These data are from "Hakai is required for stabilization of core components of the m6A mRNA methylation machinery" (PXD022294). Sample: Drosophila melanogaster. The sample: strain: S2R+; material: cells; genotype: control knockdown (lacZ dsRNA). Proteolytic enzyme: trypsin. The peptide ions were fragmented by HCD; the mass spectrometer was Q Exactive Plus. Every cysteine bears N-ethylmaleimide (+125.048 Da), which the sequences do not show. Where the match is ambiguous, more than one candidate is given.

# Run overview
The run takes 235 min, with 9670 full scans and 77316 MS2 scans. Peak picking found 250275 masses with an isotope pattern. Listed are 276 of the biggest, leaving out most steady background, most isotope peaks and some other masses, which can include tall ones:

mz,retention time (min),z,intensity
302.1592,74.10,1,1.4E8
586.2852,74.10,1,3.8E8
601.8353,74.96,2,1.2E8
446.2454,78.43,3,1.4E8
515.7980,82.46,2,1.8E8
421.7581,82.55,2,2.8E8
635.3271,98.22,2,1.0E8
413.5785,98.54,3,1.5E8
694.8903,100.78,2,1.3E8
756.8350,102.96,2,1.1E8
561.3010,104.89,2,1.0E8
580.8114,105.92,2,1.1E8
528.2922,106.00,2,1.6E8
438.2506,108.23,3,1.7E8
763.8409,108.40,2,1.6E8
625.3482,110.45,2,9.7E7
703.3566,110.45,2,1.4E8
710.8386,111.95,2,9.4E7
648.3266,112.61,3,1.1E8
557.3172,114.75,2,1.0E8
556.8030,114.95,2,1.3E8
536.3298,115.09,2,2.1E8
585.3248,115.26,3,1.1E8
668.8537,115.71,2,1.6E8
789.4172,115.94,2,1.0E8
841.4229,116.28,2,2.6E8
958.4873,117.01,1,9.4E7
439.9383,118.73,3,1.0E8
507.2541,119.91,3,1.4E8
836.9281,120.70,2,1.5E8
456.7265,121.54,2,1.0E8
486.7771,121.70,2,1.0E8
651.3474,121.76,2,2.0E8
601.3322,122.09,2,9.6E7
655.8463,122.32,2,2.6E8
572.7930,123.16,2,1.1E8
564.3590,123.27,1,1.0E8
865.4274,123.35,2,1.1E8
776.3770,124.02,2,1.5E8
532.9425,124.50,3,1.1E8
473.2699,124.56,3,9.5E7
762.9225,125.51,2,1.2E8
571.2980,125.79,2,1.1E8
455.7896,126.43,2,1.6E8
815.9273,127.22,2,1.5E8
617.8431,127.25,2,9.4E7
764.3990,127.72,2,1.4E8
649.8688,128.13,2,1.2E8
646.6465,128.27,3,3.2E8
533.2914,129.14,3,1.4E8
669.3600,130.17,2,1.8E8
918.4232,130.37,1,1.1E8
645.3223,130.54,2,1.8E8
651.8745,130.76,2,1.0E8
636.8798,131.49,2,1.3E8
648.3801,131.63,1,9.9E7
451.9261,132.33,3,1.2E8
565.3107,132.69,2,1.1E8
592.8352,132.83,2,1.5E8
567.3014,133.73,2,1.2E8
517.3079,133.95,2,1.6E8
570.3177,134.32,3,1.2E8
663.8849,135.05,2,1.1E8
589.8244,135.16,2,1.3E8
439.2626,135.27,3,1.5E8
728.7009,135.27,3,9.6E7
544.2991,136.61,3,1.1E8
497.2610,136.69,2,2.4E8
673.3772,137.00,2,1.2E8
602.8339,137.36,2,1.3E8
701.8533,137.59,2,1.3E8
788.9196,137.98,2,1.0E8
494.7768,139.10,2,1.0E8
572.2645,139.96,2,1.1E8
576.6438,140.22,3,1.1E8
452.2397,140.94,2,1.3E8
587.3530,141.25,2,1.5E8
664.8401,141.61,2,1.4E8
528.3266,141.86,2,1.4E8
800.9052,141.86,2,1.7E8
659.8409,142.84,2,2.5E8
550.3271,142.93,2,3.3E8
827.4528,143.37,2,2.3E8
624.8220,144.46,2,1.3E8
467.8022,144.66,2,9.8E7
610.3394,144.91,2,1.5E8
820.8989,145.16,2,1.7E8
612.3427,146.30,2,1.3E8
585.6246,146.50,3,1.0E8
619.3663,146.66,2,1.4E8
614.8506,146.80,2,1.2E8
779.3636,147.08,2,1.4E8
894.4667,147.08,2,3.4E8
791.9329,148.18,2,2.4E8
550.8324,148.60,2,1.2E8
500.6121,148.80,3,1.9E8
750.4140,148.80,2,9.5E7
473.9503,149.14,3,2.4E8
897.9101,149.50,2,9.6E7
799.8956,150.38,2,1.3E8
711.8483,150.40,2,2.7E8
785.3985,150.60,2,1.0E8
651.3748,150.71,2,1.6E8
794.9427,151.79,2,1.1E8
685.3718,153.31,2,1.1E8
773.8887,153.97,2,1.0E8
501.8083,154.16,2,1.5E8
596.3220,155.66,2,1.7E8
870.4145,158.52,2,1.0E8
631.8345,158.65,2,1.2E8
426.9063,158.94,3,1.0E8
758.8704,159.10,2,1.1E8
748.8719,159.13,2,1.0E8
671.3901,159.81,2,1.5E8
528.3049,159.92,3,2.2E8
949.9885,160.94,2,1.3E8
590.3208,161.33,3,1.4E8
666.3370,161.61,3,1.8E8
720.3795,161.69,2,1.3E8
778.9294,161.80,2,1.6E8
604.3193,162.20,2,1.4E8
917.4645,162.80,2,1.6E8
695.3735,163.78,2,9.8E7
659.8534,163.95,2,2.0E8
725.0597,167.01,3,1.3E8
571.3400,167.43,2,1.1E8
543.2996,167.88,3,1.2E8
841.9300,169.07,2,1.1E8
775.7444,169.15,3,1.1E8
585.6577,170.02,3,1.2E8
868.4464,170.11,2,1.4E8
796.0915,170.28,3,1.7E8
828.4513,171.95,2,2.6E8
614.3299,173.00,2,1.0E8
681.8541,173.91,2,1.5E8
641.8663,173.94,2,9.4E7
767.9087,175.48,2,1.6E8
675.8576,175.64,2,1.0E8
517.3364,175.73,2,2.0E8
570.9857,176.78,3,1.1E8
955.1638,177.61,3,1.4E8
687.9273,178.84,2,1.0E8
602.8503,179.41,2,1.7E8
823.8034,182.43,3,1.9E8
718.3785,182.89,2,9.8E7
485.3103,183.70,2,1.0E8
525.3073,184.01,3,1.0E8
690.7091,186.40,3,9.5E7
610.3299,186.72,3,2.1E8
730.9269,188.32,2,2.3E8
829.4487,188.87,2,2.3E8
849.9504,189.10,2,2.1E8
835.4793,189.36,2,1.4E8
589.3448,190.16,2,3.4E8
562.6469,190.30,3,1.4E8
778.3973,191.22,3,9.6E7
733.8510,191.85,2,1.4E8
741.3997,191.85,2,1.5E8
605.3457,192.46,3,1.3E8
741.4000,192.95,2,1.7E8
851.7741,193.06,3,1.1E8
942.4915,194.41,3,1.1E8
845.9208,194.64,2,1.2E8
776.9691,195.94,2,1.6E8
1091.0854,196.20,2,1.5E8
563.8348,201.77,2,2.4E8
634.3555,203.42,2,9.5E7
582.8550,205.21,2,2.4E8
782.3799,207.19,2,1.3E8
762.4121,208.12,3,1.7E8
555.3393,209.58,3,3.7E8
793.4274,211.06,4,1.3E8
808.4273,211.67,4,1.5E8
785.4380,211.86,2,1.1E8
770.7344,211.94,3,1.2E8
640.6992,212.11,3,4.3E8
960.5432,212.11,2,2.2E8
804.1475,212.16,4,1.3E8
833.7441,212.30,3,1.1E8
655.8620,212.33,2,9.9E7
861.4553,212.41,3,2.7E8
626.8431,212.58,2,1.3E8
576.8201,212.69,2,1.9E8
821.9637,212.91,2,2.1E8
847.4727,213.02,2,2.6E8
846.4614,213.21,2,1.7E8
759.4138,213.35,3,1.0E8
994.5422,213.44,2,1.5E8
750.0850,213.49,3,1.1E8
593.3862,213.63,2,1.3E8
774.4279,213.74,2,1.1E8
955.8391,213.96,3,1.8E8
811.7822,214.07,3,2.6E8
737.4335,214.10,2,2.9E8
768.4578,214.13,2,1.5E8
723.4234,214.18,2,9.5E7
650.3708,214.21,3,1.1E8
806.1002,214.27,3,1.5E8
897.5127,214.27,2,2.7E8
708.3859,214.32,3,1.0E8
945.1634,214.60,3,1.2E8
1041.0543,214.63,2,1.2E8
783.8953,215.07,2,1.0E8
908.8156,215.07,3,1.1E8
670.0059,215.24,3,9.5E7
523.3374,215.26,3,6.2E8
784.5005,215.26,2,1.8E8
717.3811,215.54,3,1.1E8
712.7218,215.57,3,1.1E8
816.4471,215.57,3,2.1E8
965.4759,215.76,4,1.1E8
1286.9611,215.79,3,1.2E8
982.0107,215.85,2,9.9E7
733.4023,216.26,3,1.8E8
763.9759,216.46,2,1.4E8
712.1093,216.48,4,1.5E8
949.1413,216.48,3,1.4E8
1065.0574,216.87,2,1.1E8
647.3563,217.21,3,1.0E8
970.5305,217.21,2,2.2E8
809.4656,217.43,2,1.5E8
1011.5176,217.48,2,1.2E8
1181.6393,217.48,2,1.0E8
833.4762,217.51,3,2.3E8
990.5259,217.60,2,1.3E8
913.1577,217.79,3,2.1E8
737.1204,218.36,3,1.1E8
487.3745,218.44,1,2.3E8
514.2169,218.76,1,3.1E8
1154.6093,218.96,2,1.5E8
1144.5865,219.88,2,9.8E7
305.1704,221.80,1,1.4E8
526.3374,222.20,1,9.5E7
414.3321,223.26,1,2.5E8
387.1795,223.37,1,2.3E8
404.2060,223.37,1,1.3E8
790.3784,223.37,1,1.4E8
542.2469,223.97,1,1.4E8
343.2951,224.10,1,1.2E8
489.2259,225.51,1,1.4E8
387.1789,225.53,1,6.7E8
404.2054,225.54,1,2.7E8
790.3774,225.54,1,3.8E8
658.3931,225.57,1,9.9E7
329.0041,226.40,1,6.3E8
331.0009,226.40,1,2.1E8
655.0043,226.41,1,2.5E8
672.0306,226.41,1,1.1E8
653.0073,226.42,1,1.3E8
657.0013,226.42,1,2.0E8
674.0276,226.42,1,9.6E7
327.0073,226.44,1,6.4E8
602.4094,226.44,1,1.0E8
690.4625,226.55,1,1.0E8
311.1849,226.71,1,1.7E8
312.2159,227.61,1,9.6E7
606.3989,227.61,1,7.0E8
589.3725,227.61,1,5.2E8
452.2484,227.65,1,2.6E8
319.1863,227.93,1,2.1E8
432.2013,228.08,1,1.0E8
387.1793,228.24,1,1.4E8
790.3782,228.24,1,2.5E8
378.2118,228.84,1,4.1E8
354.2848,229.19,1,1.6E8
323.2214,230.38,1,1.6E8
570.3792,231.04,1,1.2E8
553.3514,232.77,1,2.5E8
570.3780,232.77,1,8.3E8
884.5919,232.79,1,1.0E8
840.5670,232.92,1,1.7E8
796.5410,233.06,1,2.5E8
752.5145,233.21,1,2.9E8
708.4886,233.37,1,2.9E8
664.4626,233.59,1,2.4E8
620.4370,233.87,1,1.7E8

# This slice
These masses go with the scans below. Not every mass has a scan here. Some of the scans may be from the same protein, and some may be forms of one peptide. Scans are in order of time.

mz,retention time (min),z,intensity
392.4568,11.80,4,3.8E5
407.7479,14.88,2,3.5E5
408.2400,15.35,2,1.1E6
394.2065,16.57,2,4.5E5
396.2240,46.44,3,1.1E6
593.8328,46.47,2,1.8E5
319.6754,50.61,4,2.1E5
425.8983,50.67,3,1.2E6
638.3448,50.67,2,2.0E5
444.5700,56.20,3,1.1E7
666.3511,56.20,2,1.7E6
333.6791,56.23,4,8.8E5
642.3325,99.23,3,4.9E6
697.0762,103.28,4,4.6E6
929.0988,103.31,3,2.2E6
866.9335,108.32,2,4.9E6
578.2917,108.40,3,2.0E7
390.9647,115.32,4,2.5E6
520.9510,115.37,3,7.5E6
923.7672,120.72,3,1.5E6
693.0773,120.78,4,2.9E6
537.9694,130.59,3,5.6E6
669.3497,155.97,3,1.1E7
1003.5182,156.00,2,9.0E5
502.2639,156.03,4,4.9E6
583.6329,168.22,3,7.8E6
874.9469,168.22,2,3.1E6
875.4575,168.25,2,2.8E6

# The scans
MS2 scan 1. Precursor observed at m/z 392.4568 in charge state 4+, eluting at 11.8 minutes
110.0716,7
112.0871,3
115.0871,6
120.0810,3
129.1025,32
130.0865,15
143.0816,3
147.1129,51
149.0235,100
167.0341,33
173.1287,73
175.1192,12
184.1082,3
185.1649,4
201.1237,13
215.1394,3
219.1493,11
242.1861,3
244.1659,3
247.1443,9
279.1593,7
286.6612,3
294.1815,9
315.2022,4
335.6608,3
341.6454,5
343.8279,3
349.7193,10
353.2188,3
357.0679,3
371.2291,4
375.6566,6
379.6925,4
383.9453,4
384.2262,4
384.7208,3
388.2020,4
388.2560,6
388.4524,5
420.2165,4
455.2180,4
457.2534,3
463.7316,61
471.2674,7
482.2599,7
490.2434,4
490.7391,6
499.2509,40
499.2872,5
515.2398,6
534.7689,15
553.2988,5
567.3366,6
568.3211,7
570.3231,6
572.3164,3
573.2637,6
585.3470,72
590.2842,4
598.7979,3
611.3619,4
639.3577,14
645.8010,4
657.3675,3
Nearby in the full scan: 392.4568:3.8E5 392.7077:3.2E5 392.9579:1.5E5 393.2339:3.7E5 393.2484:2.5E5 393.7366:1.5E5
Putative peptide: KLEQAASQREHNR
ID confidence: 99%
Source protein: Karst, isoform E (kst, A8JNJ6)
Peaks accounted for:
- immonium H, 110.0716
- immonium R-NH3, 112.0871
- y1, 175.1192
- b2, 242.1861
- b3-H2O, 353.2188
- b3, 371.2291
- precursor-NH3++++, 388.2020
- precursor-NH3++++ isotope, 388.4524
- y6++, 420.2165
- y7-NH3++, 455.2180
- y7++, 463.7316
- b4-NH3, 482.2599
- y8-H2O++, 490.2434
- y8-NH3++, 490.7391
- y8++, 499.2509
- b4, 499.2872
- y9++, 534.7689
- b5-NH3, 553.2988
- b5, 570.3231
- y10-NH3++, 590.2842
- y10++, 598.7979
Probably mixed in: SINRPAK (2+, m/z 393.23): y1 147.1129, b2 201.1237, y3 315.2022, b4 471.2674, b5 568.3211, y5 585.3470, b6 639.3577

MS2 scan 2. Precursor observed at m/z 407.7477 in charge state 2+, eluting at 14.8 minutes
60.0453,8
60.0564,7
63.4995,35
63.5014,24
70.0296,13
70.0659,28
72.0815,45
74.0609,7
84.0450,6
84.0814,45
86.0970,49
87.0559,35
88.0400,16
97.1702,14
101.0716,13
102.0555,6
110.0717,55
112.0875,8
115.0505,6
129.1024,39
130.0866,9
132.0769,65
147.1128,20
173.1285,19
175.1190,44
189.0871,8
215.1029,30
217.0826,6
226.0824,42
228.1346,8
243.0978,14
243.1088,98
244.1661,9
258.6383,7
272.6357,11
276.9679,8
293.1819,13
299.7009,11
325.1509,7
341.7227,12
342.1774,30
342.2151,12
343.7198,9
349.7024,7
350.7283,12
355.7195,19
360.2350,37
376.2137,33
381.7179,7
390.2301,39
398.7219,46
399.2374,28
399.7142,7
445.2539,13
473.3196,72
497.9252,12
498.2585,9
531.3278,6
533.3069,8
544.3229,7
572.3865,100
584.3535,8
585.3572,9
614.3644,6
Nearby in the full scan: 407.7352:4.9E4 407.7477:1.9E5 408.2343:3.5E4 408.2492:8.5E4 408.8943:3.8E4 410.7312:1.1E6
Putative peptide: NQVLGKR
ID confidence: 85%
Source protein: Karst, isoform E (kst, A8JNJ6)
Peaks accounted for:
- immonium V, 72.0815
- immonium Q-NH3, 84.0450
- immonium K-NH3, 84.0814
- immonium L/I, 86.0970
- a1, 87.0559
- immonium Q, 101.0716
- immonium R-NH3, 112.0875
- y1, 175.1190
- b2-NH3, 226.0824
- int QV, 228.1346
- b2, 243.1088
- b3-NH3, 325.1509
- b3, 342.1774
- y6-NH3++, 342.2151
- y6++, 350.7283
- y3, 360.2350
- precursor-NH3++, 399.2374
- y4, 473.3196
- y5, 572.3865

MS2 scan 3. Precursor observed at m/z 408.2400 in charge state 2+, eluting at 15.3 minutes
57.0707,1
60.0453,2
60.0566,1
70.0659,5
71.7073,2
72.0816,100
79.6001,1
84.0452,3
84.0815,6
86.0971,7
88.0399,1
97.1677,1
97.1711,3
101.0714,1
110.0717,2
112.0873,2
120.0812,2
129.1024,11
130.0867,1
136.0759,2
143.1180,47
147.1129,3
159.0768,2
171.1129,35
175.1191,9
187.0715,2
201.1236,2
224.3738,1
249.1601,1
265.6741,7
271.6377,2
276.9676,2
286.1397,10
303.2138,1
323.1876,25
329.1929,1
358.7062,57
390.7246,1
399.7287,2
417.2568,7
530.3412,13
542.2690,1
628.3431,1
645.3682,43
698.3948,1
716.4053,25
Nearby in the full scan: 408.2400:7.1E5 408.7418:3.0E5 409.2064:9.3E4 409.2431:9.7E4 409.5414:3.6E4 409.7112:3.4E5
Putative peptide: VADLNKR
ID confidence: 99%
Source protein: Karst, isoform E (kst, A8JNJ6)
Peaks accounted for:
- immonium V, 72.0816
- immonium K-NH3, 84.0815
- immonium L/I, 86.0971
- immonium D, 88.0399
- immonium R-NH3, 112.0873
- a2, 143.1180
- int AD-CO, 159.0768
- b2, 171.1129
- y1, 175.1191
- int AD, 187.0715
- y4++, 265.6741
- b3, 286.1397
- y2, 303.2138
- y5++, 323.1876
- y6++, 358.7062
- precursor-NH3++, 399.7287
- y3, 417.2568
- y4, 530.3412
- y5-NH3, 628.3431
- y5, 645.3682
- y6-H2O, 698.3948
- y6, 716.4053

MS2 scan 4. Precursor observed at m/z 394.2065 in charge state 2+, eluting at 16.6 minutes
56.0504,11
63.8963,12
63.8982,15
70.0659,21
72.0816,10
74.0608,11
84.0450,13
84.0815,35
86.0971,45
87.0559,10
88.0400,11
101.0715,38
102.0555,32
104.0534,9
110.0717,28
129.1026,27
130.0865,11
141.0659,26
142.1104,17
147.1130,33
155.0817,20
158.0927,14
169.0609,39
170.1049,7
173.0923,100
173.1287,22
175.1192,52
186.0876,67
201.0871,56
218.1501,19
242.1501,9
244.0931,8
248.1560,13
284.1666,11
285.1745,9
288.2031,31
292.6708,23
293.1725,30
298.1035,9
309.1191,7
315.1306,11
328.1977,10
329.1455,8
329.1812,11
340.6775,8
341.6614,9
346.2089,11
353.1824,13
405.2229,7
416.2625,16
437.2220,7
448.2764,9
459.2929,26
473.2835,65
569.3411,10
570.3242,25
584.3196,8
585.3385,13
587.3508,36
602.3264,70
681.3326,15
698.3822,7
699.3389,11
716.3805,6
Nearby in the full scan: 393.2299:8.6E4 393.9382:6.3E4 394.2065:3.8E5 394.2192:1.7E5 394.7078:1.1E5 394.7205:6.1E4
Putative peptide: ANEGQLR
ID confidence: 99%
Source protein: Karst, isoform E (kst, A8JNJ6)
Peaks accounted for:
- immonium E-H2O, 84.0450
- immonium L/I, 86.0971
- immonium N, 87.0559
- immonium Q, 101.0715
- immonium E, 102.0555
- a2, 158.0927
- b2-NH3, 169.0609
- y1, 175.1192
- b2, 186.0876
- y2, 288.2031
- b3-NH3, 298.1035
- b3, 315.1306
- y3, 416.2625
- y4, 473.2835
- y5-H2O, 584.3196
- y5, 602.3264
- y6-NH3, 699.3389

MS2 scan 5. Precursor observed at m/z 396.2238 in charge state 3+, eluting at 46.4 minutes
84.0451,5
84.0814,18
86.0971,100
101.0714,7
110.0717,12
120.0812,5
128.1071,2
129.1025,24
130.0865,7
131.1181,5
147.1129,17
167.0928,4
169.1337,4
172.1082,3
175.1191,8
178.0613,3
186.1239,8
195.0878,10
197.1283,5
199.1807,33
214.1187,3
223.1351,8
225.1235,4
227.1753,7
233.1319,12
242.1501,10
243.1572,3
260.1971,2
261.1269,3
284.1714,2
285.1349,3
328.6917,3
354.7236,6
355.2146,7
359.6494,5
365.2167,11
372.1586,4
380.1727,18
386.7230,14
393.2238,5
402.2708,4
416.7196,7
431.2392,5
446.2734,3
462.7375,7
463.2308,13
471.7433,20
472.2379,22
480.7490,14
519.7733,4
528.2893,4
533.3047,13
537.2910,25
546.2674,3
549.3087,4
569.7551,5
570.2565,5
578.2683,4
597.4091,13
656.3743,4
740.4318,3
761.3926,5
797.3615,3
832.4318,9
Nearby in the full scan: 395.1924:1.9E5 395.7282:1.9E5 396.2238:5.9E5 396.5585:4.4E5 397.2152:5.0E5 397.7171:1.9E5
Putative peptide: LLQASKDFHK
ID confidence: 99%
Source protein: Karst, isoform E (kst, A8JNJ6)
Peaks accounted for:
- immonium Q-NH3, 84.0451
- immonium K-NH3, 84.0814
- immonium L/I, 86.0971
- immonium Q, 101.0714
- immonium H, 110.0717
- immonium F, 120.0812
- y1-H2O, 129.1025
- y1-NH3, 130.0865
- y1, 147.1129
- a2, 199.1807
- b2, 227.1753
- int LQ, 242.1501
- y2, 284.1714
- int FH, 285.1349
- y7++, 416.7196
- y3, 431.2392
- y8-H2O++, 471.7433
- y8-NH3++, 472.2379
- y8++, 480.7490
- y9-H2O++, 528.2893
- y9++, 537.2910
- y4, 546.2674
- y6, 761.3926
- y7, 832.4318

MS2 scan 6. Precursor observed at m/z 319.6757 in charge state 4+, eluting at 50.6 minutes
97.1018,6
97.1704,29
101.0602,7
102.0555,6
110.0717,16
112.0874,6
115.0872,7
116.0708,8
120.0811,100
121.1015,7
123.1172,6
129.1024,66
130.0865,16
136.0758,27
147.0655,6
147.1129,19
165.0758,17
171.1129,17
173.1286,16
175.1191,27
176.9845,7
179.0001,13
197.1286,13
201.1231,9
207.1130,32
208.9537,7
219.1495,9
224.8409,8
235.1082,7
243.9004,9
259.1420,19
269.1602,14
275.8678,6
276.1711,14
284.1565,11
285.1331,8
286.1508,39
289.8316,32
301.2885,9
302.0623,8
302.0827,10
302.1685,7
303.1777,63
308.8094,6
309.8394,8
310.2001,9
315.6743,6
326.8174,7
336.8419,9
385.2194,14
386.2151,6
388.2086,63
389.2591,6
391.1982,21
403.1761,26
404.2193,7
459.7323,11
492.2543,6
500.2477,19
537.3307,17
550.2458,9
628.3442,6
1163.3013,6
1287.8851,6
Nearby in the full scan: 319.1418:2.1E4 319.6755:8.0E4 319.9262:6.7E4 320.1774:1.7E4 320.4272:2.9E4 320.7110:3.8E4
Putative peptide: FKDLRDPTQR
ID confidence: 98%
Source protein: Karst, isoform E (kst, A8JNJ6)
Peaks accounted for:
- immonium R-NH3, 112.0874
- immonium F, 120.0811
- y1, 175.1191
- b6+++, 259.1420
- b2, 276.1711
- y2-NH3, 286.1508
- y2, 303.1777
- int DLR, 385.2194
- y3-H2O, 386.2151
- b6++, 388.2086
- b3, 391.1982
- y8-NH3++, 492.2543
- int DLRD, 500.2477

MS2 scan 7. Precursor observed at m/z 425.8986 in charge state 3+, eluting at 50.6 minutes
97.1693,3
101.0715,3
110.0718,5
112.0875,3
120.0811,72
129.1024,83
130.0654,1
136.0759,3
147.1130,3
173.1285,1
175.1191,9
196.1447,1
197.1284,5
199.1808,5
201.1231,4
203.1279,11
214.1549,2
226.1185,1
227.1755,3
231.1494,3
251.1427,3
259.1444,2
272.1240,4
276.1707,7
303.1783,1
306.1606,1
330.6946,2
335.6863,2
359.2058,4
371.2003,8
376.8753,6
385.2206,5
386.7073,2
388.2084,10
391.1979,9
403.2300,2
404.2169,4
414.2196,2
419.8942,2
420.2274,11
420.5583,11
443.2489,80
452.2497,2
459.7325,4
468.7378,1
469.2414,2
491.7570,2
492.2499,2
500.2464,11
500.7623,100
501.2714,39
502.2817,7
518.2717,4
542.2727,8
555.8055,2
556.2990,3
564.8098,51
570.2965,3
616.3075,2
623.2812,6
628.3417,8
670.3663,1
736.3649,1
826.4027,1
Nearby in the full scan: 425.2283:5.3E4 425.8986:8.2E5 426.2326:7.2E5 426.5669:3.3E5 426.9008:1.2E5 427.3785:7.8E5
Same neutral mass as scan 6, in a different charge state and at about the same time. Shared peaks include scan 6's b2, b3, b6++, y1 and y2.
Putative peptide: FKDLRDPTQR
ID confidence: 99%
Source protein: Karst, isoform E (kst, A8JNJ6)
Peaks accounted for:
- immonium Q, 101.0715
- immonium R-NH3, 112.0875
- immonium F, 120.0811
- y1, 175.1191
- y4++, 251.1427
- b2-NH3, 259.1444
- b2, 276.1707
- y2, 303.1783
- b5++, 330.6946
- y9+++, 376.8753
- int DLR, 385.2206
- y6++, 386.7073
- b6++, 388.2084
- b3, 391.1979
- precursor-H2O+++, 419.8942
- precursor-NH3+++, 420.2274
- precursor-NH3+++ isotope, 420.5583
- y7++, 443.2489
- y8-H2O++, 491.7570
- y8-NH3++, 492.2499
- int DLRD, 500.2464
- y8++, 500.7623
- y9-H2O++, 555.8055
- y9-NH3++, 556.2990
- y9++, 564.8098
- y5, 616.3075

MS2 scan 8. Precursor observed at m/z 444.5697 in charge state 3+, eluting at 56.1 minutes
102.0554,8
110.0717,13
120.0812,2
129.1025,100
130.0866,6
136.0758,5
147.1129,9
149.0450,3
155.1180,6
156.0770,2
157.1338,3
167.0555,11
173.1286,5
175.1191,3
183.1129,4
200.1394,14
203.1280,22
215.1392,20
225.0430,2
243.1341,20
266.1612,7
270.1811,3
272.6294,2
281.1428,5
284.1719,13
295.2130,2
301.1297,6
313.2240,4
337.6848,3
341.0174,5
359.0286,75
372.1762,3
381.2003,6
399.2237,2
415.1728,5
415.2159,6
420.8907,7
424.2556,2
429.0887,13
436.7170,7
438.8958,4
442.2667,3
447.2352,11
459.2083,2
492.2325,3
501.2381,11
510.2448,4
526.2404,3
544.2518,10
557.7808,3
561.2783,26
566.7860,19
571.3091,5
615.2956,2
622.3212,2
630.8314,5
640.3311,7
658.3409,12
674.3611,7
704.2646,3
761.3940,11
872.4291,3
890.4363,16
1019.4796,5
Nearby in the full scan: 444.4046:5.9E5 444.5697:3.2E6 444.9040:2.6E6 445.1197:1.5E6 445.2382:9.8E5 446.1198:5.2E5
Putative peptide: AKLEESLNYHK
ID confidence: 99%
Source protein: Karst, isoform E (kst, A8JNJ6)
Peaks accounted for:
- immonium E, 102.0554
- immonium H, 110.0717
- y1-H2O, 129.1025
- y1-NH3, 130.0866
- immonium Y, 136.0758
- y1, 147.1129
- b2-NH3, 183.1129
- b2, 200.1394
- int LE-CO, 215.1392
- int LE, 243.1341
- y2-H2O, 266.1612
- y4-NH3++, 272.6294
- y4++, 281.1428
- y2, 284.1719
- b3-H2O, 295.2130
- int YH, 301.1297
- b3, 313.2240
- y5++, 337.6848
- int LEE, 372.1762
- y6++, 381.2003
- int NYH, 415.1728
- y10+++, 420.8907
- b4-H2O, 424.2556
- y7-H2O++, 436.7170
- precursor-NH3+++, 438.8958
- b4, 442.2667
- y3, 447.2352
- int LEES, 459.2083
- y8-H2O++, 501.2381
- y8++, 510.2448
- y4-NH3, 544.2518
- y9-H2O++, 557.7808
- y4, 561.2783
- y9++, 566.7860
- b5, 571.3091
- y10-NH3++, 622.3212
- y10++, 630.8314
- b6-H2O, 640.3311
- b6, 658.3409
- y5, 674.3611
- y6, 761.3940
- y7-H2O, 872.4291
- y7, 890.4363
- y8, 1019.4796

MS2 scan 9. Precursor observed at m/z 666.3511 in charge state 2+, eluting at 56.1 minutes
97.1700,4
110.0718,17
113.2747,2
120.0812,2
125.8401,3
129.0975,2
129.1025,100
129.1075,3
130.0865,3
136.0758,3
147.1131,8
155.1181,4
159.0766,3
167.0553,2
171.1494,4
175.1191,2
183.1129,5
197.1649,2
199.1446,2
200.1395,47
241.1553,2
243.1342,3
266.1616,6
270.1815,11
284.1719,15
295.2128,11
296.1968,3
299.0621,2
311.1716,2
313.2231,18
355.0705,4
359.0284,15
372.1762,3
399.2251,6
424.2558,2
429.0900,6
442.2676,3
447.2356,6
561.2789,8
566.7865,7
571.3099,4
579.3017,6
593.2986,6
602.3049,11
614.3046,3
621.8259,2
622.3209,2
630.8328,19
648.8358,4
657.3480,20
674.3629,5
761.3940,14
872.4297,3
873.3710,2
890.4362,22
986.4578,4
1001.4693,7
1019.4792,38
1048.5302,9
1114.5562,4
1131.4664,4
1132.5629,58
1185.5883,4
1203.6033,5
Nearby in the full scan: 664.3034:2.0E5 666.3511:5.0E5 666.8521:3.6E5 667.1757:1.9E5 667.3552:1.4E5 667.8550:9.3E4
Same neutral mass as scan 8, in a different charge state and at about the same time. The peaks in common include scan 8's y3, y4, y5, y6, y7, y8, y9++ and y10++.
Putative peptide: AKLEESLNYHK
ID confidence: 99%
Source protein: Karst, isoform E (kst, A8JNJ6)
Peaks accounted for:
- immonium H, 110.0718
- y1-H2O, 129.1025
- y1-NH3, 130.0865
- immonium Y, 136.0758
- y1, 147.1131
- b2-NH3, 183.1129
- b2, 200.1395
- int LE, 243.1342
- y2-H2O, 266.1616
- y2, 284.1719
- b3-H2O, 295.2128
- b3-NH3, 296.1968
- b3, 313.2231
- int LEE, 372.1762
- b4-H2O, 424.2558
- b4, 442.2676
- y3, 447.2356
- y4, 561.2789
- y9++, 566.7865
- b5, 571.3099
- b10++, 593.2986
- y10-H2O++, 621.8259
- y10-NH3++, 622.3209
- y10++, 630.8328
- precursor-H2O++, 657.3480
- y5, 674.3629
- y6, 761.3940
- y7-H2O, 872.4297
- y7, 890.4362
- y8-H2O, 1001.4693
- y8, 1019.4792
- b9, 1048.5302
- y9-H2O, 1114.5562
- y9, 1132.5629
- b10, 1185.5883

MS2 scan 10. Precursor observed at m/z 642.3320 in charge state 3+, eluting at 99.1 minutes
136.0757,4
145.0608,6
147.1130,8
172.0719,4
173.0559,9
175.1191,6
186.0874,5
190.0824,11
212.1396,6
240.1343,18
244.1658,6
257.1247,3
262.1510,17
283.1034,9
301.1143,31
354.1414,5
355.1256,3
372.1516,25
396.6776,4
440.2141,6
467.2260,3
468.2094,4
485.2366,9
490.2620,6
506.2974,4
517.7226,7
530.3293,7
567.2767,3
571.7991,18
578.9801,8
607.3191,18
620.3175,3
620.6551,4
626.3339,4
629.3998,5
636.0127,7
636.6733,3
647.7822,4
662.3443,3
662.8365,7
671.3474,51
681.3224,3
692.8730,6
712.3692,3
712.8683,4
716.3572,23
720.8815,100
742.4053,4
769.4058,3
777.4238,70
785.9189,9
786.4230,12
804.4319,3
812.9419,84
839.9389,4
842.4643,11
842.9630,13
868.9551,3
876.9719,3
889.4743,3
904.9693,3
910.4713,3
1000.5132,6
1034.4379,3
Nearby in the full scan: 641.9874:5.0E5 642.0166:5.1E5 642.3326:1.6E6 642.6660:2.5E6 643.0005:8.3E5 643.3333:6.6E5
Putative peptide: DGQALVQAGNRVPEVESR
ID confidence: 99%
Source protein: Karst, isoform E (kst, A8JNJ6)
Peaks accounted for:
- a2, 145.0608
- int GN, 172.0719
- b2, 173.0559
- y1, 175.1191
- int GQ, 186.0874
- int GQA, 257.1247
- y2, 262.1510
- b3-H2O, 283.1034
- b3, 301.1143
- b4-H2O, 354.1414
- b4-NH3, 355.1256
- b4, 372.1516
- b5-H2O, 467.2260
- b5-NH3, 468.2094
- b5, 485.2366
- y4, 490.2620
- b6-NH3, 567.2767
- y10++, 571.7991
- y11++, 607.3191
- y12-H2O++, 662.3443
- y12-NH3++, 662.8365
- y12++, 671.3474
- b7, 712.3692
- y6, 716.3572
- y13++, 720.8815
- y14++, 777.4238
- y15-NH3++, 804.4319
- y15++, 812.9419
- y16++, 876.9719

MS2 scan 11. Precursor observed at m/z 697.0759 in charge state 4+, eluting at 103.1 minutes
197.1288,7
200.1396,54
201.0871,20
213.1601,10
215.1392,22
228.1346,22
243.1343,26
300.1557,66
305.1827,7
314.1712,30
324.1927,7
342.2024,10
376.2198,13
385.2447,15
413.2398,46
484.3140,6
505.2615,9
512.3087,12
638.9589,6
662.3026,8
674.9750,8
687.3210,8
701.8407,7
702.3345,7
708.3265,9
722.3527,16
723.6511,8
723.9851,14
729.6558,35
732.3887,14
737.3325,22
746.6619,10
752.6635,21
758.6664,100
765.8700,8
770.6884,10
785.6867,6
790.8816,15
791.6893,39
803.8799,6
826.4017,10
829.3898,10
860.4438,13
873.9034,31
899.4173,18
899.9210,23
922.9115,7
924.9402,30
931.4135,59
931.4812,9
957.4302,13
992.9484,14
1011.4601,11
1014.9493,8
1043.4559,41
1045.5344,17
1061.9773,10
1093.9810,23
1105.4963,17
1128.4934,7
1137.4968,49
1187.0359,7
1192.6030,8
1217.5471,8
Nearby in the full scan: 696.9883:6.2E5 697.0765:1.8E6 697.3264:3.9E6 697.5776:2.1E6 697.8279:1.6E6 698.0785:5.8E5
Putative peptide: VAELVSTGDDM(ox)AHGGHFNAQNIEAGTK
ID confidence: 99%
Source protein: Karst, isoform E (kst, A8JNJ6)
Peaks accounted for:
- int NI-CO, 200.1396
- int AE, 201.0871
- int LV, 213.1601
- int EL-CO, 215.1392
- int NI, 228.1346
- int EL, 243.1343
- b3, 300.1557
- y3, 305.1827
- int AEL, 314.1712
- int ELV-H2O, 324.1927
- int ELV, 342.2024
- y4, 376.2198
- a4, 385.2447
- b4, 413.2398
- a5, 484.3140
- y5, 505.2615
- b5, 512.3087
- y14++, 722.3527
- y21+++, 729.6558
- y7, 732.3887
- y22+++, 758.6664
- y15++, 790.8816
- y23+++, 791.6893
- y16++, 826.4017
- y24+++, 829.3898
- y8, 860.4438
- y17++, 899.9210
- y9, 931.4812
- y18++, 957.4302
- y20-CH4SO++, 1011.4601
- y19++, 1014.9493
- y20++, 1043.4559
- y10, 1045.5344
- y21-CH4SO++, 1061.9773
- y21++, 1093.9810
- y22-CH4SO++, 1105.4963
- y22-H2O++, 1128.4934
- y22++, 1137.4968
- y23++, 1187.0359
- y11, 1192.6030

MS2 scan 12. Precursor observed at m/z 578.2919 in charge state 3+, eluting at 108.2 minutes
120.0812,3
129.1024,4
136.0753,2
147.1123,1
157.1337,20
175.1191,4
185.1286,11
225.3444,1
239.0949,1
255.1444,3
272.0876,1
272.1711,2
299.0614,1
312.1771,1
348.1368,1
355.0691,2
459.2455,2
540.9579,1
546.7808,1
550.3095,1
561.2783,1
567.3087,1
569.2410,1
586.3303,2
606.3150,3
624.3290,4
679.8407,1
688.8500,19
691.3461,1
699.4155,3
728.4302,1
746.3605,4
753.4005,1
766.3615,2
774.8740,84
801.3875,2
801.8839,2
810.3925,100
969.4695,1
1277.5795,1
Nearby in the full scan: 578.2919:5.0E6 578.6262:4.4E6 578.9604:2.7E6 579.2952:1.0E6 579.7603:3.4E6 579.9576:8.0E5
Putative peptide: IAGDENYRDLSNLPR
ID confidence: 99%
Source protein: Karst, isoform E (kst, A8JNJ6)
Peaks accounted for:
- immonium Y, 136.0753
- a2, 157.1337
- y1, 175.1191
- b2, 185.1286
- y2-NH3, 255.1444
- y2, 272.1711
- y9++, 567.3087
- y5, 586.3303
- y10++, 624.3290
- y11-H2O++, 679.8407
- y11++, 688.8500
- y6, 699.4155
- y12++, 746.3605
- y13-NH3++, 766.3615
- y13++, 774.8740
- y14-H2O++, 801.3875
- y14-NH3++, 801.8839
- y14++, 810.3925

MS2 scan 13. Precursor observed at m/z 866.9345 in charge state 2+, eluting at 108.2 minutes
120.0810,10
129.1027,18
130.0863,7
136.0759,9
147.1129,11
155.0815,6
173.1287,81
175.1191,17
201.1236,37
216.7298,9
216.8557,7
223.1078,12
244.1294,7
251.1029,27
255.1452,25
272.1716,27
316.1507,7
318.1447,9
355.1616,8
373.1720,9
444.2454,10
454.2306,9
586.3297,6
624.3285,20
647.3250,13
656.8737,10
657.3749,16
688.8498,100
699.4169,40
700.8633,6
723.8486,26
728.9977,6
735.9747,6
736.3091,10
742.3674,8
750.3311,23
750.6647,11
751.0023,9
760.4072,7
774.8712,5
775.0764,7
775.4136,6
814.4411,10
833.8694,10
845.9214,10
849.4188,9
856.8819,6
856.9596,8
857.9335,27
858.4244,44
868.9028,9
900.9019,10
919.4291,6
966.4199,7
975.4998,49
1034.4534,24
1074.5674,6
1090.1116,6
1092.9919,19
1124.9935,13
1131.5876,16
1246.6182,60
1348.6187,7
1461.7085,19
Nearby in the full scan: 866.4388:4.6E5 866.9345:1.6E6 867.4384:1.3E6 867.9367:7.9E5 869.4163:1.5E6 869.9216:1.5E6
Same neutral mass as scan 12, in a different charge state and at about the same time. Recurring here: scan 12's y1, y2, y5, y6, y10++, y11++ and y13++.
Putative peptide: IAGDENYRDLSNLPR
ID confidence: 99%
Source protein: Karst, isoform E (kst, A8JNJ6)
Peaks accounted for:
- immonium Y, 136.0759
- y1, 175.1191
- y2-NH3, 255.1452
- y2, 272.1716
- int DLS, 316.1507
- y5, 586.3297
- y10++, 624.3285
- y11++, 688.8498
- y6, 699.4169
- y13++, 774.8712
- y7, 814.4411
- precursor-H2O++, 857.9335
- precursor-NH3++, 858.4244
- b8, 919.4291
- b9, 1034.4534
- b12, 1348.6187
- b13, 1461.7085

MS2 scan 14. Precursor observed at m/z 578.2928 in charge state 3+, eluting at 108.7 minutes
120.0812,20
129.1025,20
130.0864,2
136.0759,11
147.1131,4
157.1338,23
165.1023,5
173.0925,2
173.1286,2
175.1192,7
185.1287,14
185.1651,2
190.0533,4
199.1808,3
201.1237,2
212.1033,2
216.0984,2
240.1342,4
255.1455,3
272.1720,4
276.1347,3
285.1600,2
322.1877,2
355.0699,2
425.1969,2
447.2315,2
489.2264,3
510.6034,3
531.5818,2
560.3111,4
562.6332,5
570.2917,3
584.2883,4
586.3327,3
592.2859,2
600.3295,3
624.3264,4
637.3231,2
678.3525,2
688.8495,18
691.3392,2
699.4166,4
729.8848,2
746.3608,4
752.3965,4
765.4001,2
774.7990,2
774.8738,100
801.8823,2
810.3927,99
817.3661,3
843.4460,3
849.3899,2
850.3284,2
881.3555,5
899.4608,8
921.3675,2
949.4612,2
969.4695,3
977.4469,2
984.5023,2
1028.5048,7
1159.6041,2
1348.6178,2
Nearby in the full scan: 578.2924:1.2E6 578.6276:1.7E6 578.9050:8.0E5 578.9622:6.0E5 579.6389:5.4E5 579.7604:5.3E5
The same neutral mass as scan 13, in a different charge state and at about the same time. The peaks in common include that scan's b12, y1, y2, y5, y6, y10++, y11++ and y13++.
Putative peptide: IAGDENYRDLSNLPR
ID confidence: 99%
Source protein: Karst, isoform E (kst, A8JNJ6)
Peaks accounted for:
- immonium Y, 136.0759
- a2, 157.1338
- int LS-CO, 173.1286
- y1, 175.1192
- b2, 185.1287
- int LS, 201.1237
- y2-NH3, 255.1455
- y2, 272.1720
- y5, 586.3327
- y10++, 624.3264
- y11++, 688.8495
- y6, 699.4166
- y12++, 746.3608
- y13++, 774.8738
- y14-NH3++, 801.8823
- y14++, 810.3927
- b12, 1348.6178

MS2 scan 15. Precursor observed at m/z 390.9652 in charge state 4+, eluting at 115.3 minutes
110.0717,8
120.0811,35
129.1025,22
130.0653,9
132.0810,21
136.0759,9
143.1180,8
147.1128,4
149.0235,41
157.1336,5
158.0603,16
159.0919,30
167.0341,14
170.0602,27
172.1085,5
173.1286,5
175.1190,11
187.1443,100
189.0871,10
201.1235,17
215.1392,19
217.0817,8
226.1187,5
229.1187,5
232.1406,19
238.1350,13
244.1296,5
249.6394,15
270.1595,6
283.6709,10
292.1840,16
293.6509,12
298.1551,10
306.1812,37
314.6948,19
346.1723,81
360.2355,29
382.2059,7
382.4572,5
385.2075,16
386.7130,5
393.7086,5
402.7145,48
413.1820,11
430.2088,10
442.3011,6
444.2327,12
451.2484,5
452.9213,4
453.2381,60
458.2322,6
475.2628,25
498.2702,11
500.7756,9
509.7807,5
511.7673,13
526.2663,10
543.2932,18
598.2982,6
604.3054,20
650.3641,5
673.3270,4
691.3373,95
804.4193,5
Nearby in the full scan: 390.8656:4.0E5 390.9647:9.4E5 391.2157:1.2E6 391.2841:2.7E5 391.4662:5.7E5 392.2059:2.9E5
Putative peptide: WKDLLTLSEDKGR
ID confidence: 99%
Source protein: Karst, isoform E (kst, A8JNJ6)
Peaks accounted for:
- y4+++, 159.0919
- y3-NH3++, 172.1085
- int LS-CO, 173.1286
- y1, 175.1190
- int LT-CO, 187.1443
- int SE-CO, 189.0871
- int LS, 201.1235
- int LT, 215.1392
- int SE, 217.0817
- int DL, 229.1187
- y2, 232.1406
- y4++, 238.1350
- int KD, 244.1296
- y5-H2O++, 293.6509
- b2-NH3, 298.1551
- y6++, 346.1723
- y3, 360.2355
- precursor-NH3++++, 386.7130
- y7-H2O++, 393.7086
- y7++, 402.7145
- b3-NH3, 413.1820
- b3, 430.2088
- y8-H2O++, 444.2327
- y8++, 453.2381
- y4-NH3, 458.2322
- y4, 475.2628
- y9-H2O++, 500.7756
- y9++, 509.7807
- b4-NH3, 526.2663
- b4, 543.2932
- y5, 604.3054
- y6-H2O, 673.3270
- y6, 691.3373
- y7, 804.4193

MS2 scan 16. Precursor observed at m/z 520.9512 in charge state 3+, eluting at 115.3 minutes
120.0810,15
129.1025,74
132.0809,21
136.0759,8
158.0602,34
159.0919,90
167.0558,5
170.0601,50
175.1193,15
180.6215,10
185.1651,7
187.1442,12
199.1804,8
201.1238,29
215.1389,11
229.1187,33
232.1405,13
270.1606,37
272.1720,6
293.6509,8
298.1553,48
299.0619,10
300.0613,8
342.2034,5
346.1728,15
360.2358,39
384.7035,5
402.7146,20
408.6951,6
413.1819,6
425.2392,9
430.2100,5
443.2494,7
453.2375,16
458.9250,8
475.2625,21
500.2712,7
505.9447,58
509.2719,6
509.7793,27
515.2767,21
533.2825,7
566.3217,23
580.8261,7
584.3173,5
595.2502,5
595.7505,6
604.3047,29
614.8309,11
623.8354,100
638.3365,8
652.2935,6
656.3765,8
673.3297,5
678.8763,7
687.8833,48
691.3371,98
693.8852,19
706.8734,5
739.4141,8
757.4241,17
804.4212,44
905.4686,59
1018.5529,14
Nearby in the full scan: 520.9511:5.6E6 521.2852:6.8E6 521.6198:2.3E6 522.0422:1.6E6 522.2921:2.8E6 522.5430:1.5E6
Same neutral mass as scan 15, at another charge and at about the same time. The peaks in common include that scan's y4, y5, y6, y6++, y7, y7++, y8++ and y9++.
Putative peptide: WKDLLTLSEDKGR
ID confidence: 99%
Source protein: Karst, isoform E (kst, A8JNJ6)
Peaks accounted for:
- immonium W, 159.0919
- y1, 175.1193
- y3++, 180.6215
- int LT-CO, 187.1442
- int LS, 201.1238
- int LT, 215.1389
- int DL, 229.1187
- y2, 232.1405
- y5-H2O++, 293.6509
- b2-NH3, 298.1553
- int DLL, 342.2034
- y6++, 346.1728
- y3, 360.2358
- y7++, 402.7146
- b3-NH3, 413.1819
- b3, 430.2100
- int DLLT, 443.2494
- y8++, 453.2375
- y12+++, 458.9250
- y4, 475.2625
- y9++, 509.7793
- precursor-NH3+++, 515.2767
- y10++, 566.3217
- y5, 604.3047
- y11-H2O++, 614.8309
- y11++, 623.8354
- b5, 656.3765
- y6-H2O, 673.3297
- y12-H2O++, 678.8763
- y12++, 687.8833
- y6, 691.3371
- b6-H2O, 739.4141
- b6, 757.4241
- y7, 804.4212
- y8, 905.4686
- y9, 1018.5529

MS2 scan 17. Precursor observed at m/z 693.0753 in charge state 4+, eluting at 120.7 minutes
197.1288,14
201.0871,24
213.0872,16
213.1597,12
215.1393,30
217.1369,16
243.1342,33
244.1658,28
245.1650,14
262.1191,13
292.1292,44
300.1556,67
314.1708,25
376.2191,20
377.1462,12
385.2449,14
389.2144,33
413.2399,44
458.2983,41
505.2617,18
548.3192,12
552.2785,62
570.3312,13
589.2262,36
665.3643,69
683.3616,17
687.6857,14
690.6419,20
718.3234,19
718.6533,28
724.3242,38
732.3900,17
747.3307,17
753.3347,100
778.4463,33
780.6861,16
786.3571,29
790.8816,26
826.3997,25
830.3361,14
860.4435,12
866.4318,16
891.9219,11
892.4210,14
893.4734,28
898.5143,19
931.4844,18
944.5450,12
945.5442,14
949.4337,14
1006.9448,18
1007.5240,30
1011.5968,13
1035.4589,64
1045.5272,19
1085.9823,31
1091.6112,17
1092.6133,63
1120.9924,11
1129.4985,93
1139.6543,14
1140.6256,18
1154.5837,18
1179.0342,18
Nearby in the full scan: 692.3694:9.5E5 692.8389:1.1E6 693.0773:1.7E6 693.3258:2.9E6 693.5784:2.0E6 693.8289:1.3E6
Compared with scan 11, this peptide measures about 16.00 Da lighter. Shared peaks include that scan's y4, y5, y7, y8, y9, y10, y15++ and y16++. Shifted by that mass, divided by the ion's charge: that scan's y17++ to 891.9219, y18++ to 949.4337, y19++ to 1006.9448, y20++ to 1035.4589, y21++ to 1085.9823.
Putative peptide: VAELVSTGDDMAHGGHFNAQNIEAGTK
ID confidence: 99%
Source protein: Karst, isoform E (kst, A8JNJ6)
Peaks accounted for:
- int AE, 201.0871
- int LV, 213.1597
- int EL-CO, 215.1393
- int EL, 243.1342
- int FN, 262.1191
- b3, 300.1556
- int AEL, 314.1708
- y4, 376.2191
- a4, 385.2449
- b4, 413.2399
- y5, 505.2617
- y20+++, 690.6419
- y21+++, 724.3242
- y7, 732.3900
- y22+++, 753.3347
- y23+++, 786.3571
- y15++, 790.8816
- y16++, 826.3997
- y8, 860.4435
- y17++, 891.9219
- y17++ isotope, 892.4210
- y9, 931.4844
- y18++, 949.4337
- y19++, 1006.9448
- y20++, 1035.4589
- y10, 1045.5272
- y21++, 1085.9823
- y22-NH3++, 1120.9924
- y22++, 1129.4985
- y23++, 1179.0342

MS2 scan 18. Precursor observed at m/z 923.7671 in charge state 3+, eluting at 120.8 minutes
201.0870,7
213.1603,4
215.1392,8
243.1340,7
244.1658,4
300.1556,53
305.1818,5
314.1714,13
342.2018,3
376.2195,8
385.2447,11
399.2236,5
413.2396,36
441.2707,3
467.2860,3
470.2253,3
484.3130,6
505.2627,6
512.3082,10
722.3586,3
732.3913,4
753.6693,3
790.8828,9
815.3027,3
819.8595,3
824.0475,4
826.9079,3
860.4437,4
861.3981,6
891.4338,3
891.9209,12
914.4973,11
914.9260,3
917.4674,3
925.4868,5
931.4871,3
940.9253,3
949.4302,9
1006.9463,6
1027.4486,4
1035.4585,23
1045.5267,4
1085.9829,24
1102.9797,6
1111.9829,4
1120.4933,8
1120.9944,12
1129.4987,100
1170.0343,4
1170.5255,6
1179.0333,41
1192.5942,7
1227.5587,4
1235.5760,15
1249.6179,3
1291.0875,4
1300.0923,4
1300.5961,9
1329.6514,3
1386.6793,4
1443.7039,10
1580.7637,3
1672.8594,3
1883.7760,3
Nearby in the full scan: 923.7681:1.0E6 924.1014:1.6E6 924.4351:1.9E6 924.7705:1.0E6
The same neutral mass as scan 17, in a different charge state and at about the same time. The peaks in common include scan 17's y15++, y17++, y18++, y19++, y20++, y21++, y22++ and y23++.
Putative peptide: VAELVSTGDDMAHGGHFNAQNIEAGTK
ID confidence: 99%
Source protein: Karst, isoform E (kst, A8JNJ6)
Peaks accounted for:
- int AE, 201.0870
- int LV, 213.1603
- int EL-CO, 215.1392
- int EL, 243.1340
- b3, 300.1556
- y3, 305.1818
- int AEL, 314.1714
- int ELV, 342.2018
- y4, 376.2195
- a4, 385.2447
- b4, 413.2396
- a5, 484.3130
- y5, 505.2627
- b5, 512.3082
- y14++, 722.3586
- y7, 732.3913
- y15++, 790.8828
- y24+++, 824.0475
- y8, 860.4437
- y17++, 891.9209
- y9, 931.4871
- y18-NH3++, 940.9253
- y18++, 949.4302
- y19++, 1006.9463
- y20++, 1035.4585
- y10, 1045.5267
- y21++, 1085.9829
- y22-H2O++, 1120.4933
- y22-NH3++, 1120.9944
- y22++, 1129.4987
- y23-H2O++, 1170.0343
- y23-NH3++, 1170.5255
- y23++, 1179.0333
- y11, 1192.5942
- y24++, 1235.5760
- y25-H2O++, 1291.0875
- y25++, 1300.0923
- y25++ isotope, 1300.5961
- y12, 1329.6514
- y13, 1386.6793
- y14, 1443.7039
- y15, 1580.7637

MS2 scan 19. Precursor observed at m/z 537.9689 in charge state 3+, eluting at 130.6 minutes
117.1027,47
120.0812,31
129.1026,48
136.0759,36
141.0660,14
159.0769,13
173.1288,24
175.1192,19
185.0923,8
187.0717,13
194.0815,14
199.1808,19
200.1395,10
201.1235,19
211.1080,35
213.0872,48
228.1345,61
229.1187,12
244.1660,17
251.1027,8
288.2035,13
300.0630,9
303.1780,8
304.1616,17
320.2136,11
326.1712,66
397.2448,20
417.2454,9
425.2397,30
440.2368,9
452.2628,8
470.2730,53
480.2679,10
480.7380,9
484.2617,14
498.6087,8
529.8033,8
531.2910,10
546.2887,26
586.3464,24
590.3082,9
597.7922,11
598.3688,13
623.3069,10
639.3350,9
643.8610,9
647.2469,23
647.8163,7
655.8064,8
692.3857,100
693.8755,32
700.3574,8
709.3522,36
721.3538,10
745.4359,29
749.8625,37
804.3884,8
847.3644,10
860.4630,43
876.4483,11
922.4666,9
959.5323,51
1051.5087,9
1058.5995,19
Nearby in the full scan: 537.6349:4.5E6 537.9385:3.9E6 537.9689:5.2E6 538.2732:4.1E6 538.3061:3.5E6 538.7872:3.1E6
Putative peptide: VQPDLVVDFKPTPR selected as M+1
ID confidence: 90%
Source protein: Zinc-finger protein at 72D, isoform B (Zn72D, Q86BI3)
Peaks accounted for:
- immonium F, 120.0812
- y1, 175.1192
- a2, 200.1395
- b2-NH3, 211.1080
- b2, 228.1345
- int PDL, 326.1712
- int PDLV, 425.2397
- y4-H2O, 452.2628
- y4, 470.2730
- y8++, 480.2679
- y9++, 529.8033
- y10++, 586.3464
- y5, 598.3688
- int PDLVVD, 639.3350
- y11++, 643.8610
- y12++, 692.3857
- y6, 745.4359
- y7, 860.4630
- y8, 959.5323
- y9, 1058.5995
Probably mixed in: LGFDKENVYEELR (3+, m/z 537.94): y2 288.2035, y3 417.2454, y4 546.2887, y5 709.3522, b7 804.3884, y7 922.4666, y8 1051.5087

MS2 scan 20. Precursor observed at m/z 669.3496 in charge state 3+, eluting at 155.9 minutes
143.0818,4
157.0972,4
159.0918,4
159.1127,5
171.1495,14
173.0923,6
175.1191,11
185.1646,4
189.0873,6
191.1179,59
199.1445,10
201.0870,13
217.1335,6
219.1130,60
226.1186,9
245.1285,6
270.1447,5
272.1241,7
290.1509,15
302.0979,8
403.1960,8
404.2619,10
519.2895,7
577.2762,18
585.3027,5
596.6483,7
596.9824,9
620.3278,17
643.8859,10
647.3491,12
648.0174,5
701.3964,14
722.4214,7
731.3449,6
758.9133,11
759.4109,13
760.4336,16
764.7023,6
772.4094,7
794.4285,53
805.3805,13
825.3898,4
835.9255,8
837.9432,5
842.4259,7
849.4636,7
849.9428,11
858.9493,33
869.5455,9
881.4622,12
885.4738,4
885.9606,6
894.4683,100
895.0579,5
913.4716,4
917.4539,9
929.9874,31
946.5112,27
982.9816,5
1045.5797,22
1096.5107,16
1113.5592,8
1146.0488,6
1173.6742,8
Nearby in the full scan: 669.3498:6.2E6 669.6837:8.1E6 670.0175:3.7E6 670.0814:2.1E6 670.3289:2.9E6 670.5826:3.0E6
Putative peptide: FAAEADDLKVWLQDKTR
ID confidence: 99%
Source protein: Karst, isoform E (kst, A8JNJ6)
Peaks accounted for:
- int AA, 143.0818
- immonium W, 159.0918
- int AE-CO, 173.0923
- y1, 175.1191
- a2, 191.1179
- int AE, 201.0870
- b2, 219.1130
- int AAE, 272.1241
- b3, 290.1509
- int ADD, 302.0979
- y3, 404.2619
- y4, 519.2895
- y15+++, 596.6483
- y15+++ isotope, 596.9824
- y16+++, 620.3278
- y10++, 643.8859
- y5, 647.3491
- y11++, 701.3964
- y12++, 758.9133
- y12++ isotope, 759.4109
- y6, 760.4336
- y13++, 794.4285
- y14-H2O++, 849.9428
- y14++, 858.9493
- y15-NH3++, 885.9606
- y15++, 894.4683
- y16++, 929.9874
- y7, 946.5112
- y8, 1045.5797
- y9, 1173.6742

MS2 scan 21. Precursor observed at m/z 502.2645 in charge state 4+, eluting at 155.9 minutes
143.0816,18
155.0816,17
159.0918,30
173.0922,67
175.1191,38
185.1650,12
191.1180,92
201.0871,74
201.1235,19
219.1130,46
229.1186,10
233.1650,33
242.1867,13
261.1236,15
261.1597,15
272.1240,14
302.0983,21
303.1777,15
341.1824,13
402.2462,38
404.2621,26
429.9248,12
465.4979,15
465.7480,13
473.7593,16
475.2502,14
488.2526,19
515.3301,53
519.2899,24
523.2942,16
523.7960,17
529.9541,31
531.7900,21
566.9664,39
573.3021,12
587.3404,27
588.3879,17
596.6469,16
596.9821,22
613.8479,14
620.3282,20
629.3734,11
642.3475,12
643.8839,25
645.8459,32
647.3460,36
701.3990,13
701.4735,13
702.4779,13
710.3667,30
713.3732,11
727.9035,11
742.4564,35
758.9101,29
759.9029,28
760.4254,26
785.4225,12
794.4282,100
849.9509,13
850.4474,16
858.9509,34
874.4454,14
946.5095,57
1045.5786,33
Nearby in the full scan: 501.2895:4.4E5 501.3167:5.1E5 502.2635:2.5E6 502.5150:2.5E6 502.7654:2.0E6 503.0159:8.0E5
Same neutral mass as scan 20, at another charge and at about the same time. Recurring here: that scan's y8, y10++, y11++, y12++, y13++, y14++, y15+++ and y16+++.
Putative peptide: FAAEADDLKVWLQDKTR
ID confidence: 99%
Source protein: Karst, isoform E (kst, A8JNJ6)
Peaks accounted for:
- int AA, 143.0816
- immonium W, 159.0918
- int AE-CO, 173.0922
- y1, 175.1191
- a2, 191.1180
- int AE, 201.0871
- int DL-CO, 201.1235
- b2, 219.1130
- int DL, 229.1186
- int LK, 242.1867
- int AAE, 272.1240
- int ADD, 302.0983
- y3, 404.2621
- y16++++, 465.4979
- y16++++ isotope, 465.7480
- y7++, 473.7593
- y4, 519.2899
- y8++, 523.2942
- y8++ isotope, 523.7960
- y13+++, 529.9541
- y9++, 587.3404
- y15+++, 596.6469
- y15+++ isotope, 596.9821
- y16+++, 620.3282
- y10++, 643.8839
- y5, 647.3460
- y11++, 701.3990
- y12++, 758.9101
- y6, 760.4254
- y13-H2O++, 785.4225
- y13++, 794.4282
- y14-H2O++, 849.9509
- y14-H2O++ isotope, 850.4474
- y14++, 858.9509
- y7, 946.5095
- y8, 1045.5786

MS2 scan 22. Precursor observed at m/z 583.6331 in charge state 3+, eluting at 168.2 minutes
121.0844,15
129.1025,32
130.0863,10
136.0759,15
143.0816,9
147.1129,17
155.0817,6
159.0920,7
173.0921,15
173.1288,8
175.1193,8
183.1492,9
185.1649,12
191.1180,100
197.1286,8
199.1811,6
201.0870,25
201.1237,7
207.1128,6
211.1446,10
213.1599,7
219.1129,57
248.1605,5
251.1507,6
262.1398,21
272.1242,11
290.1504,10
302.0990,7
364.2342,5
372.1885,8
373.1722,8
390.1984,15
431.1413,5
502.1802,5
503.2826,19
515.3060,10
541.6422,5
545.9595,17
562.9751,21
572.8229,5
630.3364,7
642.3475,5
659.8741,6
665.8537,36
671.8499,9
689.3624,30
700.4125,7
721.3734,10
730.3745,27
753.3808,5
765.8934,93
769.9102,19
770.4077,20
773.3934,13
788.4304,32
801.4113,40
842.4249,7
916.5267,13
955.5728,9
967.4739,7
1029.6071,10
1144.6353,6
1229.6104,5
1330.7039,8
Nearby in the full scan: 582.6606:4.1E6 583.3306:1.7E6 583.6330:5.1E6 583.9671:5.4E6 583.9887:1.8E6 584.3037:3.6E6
Relative to scan 20, this peptide measures about 257.15 Da lighter. Recurring here: that scan's b2 and b3. Moved by the same mass: that scan's y3 to 147.1129 (y1 here), y4 to 262.1398 (y2 here), y5 to 390.1984 (y3 here), y6 to 503.2826 (y4 here), y7 to 689.3624 (y5 here).
Putative peptide: FAAEADDLKVWLQDK
ID confidence: 99%
Source protein: Karst, isoform E (kst, A8JNJ6)
Peaks accounted for:
- y1-H2O, 129.1025
- y1-NH3, 130.0863
- int AA, 143.0816
- y1, 147.1129
- immonium W, 159.0920
- int AE-CO, 173.0921
- a2, 191.1180
- int AE, 201.0870
- b2, 219.1129
- y2, 262.1398
- int AAE, 272.1242
- b3, 290.1504
- int ADD, 302.0990
- y3-H2O, 372.1885
- y3-NH3, 373.1722
- y3, 390.1984
- int EADD, 431.1413
- y4, 503.2826
- y8++, 515.3060
- y9++, 572.8229
- y10++, 630.3364
- y11++, 665.8537
- y5, 689.3624
- y12-H2O++, 721.3734
- y12++, 730.3745
- y13++, 765.8934
- y6, 788.4304
- y14++, 801.4113
- y7, 916.5267
- y8, 1029.6071
- y9, 1144.6353
- y11, 1330.7039

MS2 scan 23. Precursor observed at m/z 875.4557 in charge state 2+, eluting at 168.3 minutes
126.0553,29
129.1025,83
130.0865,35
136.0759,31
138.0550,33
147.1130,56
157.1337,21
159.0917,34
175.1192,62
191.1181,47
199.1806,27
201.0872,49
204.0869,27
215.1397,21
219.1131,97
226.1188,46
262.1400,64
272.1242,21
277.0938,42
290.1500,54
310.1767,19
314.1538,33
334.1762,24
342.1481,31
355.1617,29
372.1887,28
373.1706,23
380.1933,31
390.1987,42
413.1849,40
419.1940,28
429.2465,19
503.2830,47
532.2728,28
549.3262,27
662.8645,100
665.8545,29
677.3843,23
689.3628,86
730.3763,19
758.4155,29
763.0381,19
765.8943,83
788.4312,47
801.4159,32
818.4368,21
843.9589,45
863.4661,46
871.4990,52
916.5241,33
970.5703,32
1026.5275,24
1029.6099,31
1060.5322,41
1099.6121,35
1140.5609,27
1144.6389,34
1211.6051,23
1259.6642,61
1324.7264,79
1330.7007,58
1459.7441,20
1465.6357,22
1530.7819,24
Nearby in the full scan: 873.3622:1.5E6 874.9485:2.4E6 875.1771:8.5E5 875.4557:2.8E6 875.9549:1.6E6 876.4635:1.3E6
Putative peptide: FAAEADDLKVWLQDK selected as M+1
ID confidence: 90%
Source protein: Karst, isoform E (kst, A8JNJ6)
Peaks accounted for:
- y1-H2O, 129.1025
- y1-NH3, 130.0865
- y1, 147.1130
- immonium W, 159.0917
- a2, 191.1181
- int AE, 201.0872
- b2, 219.1131
- y2, 262.1400
- int AAE, 272.1242
- b3, 290.1500
- y3-H2O, 372.1887
- y3-NH3, 373.1706
- y3, 390.1987
- b4, 419.1940
- y4, 503.2830
- y11++, 665.8545
- y5, 689.3628
- y12++, 730.3763
- y13++, 765.8943
- y6, 788.4312
- y14++, 801.4159
- y7, 916.5241
- y8, 1029.6099
- b10, 1060.5322
- y9, 1144.6389
- y10, 1259.6642
- y11, 1330.7007
- y12, 1459.7441
- y13, 1530.7819

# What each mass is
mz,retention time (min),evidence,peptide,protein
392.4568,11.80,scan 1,KLEQAASQREHNR,kst
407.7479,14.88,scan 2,NQVLGKR,kst
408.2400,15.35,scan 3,VADLNKR,kst
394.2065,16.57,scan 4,ANEGQLR,kst
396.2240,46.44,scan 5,LLQASKDFHK,kst
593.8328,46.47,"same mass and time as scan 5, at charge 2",LLQASKDFHK,kst
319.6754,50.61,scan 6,FKDLRDPTQR,kst
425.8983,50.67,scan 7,FKDLRDPTQR,kst
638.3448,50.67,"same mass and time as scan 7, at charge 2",FKDLRDPTQR,kst
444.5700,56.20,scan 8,AKLEESLNYHK,kst
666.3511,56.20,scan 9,AKLEESLNYHK,kst
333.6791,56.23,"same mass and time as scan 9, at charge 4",AKLEESLNYHK,kst
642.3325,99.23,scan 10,DGQALVQAGNRVPEVESR,kst
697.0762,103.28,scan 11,VAELVSTGDDM(ox)AHGGHFNAQNIEAGTK,kst
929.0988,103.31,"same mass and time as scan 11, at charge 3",VAELVSTGDDM(ox)AHGGHFNAQNIEAGTK,kst
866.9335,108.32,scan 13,IAGDENYRDLSNLPR,kst
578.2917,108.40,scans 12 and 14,IAGDENYRDLSNLPR,kst
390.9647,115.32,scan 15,WKDLLTLSEDKGR,kst
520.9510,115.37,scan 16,WKDLLTLSEDKGR,kst
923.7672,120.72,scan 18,VAELVSTGDDMAHGGHFNAQNIEAGTK,kst
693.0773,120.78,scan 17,VAELVSTGDDMAHGGHFNAQNIEAGTK,kst
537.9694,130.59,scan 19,VQPDLVVDFKPTPR selected as M+1,Zn72D
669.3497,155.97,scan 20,FAAEADDLKVWLQDKTR,kst
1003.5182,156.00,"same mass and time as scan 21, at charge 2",FAAEADDLKVWLQDKTR,kst
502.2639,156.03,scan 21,FAAEADDLKVWLQDKTR,kst
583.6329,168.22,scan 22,FAAEADDLKVWLQDK,kst
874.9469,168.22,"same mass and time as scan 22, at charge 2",FAAEADDLKVWLQDK,kst
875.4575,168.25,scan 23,FAAEADDLKVWLQDK selected as M+1,kst

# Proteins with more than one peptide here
- Scans 1, 2, 3, 4, 5, 6, 7, 8, 9, 10, 11, 12, 13, 14, 15, 16, 17, 18, 20, 21, 22 and 23: 13 peptides of Karst, isoform E (kst, A8JNJ6). These scans cover residues 1424-1430, 1443-1484, 1498-1504, 1509-1559, 1608-1634, 1640-1649 and 1652-1662 of its 4337 residues.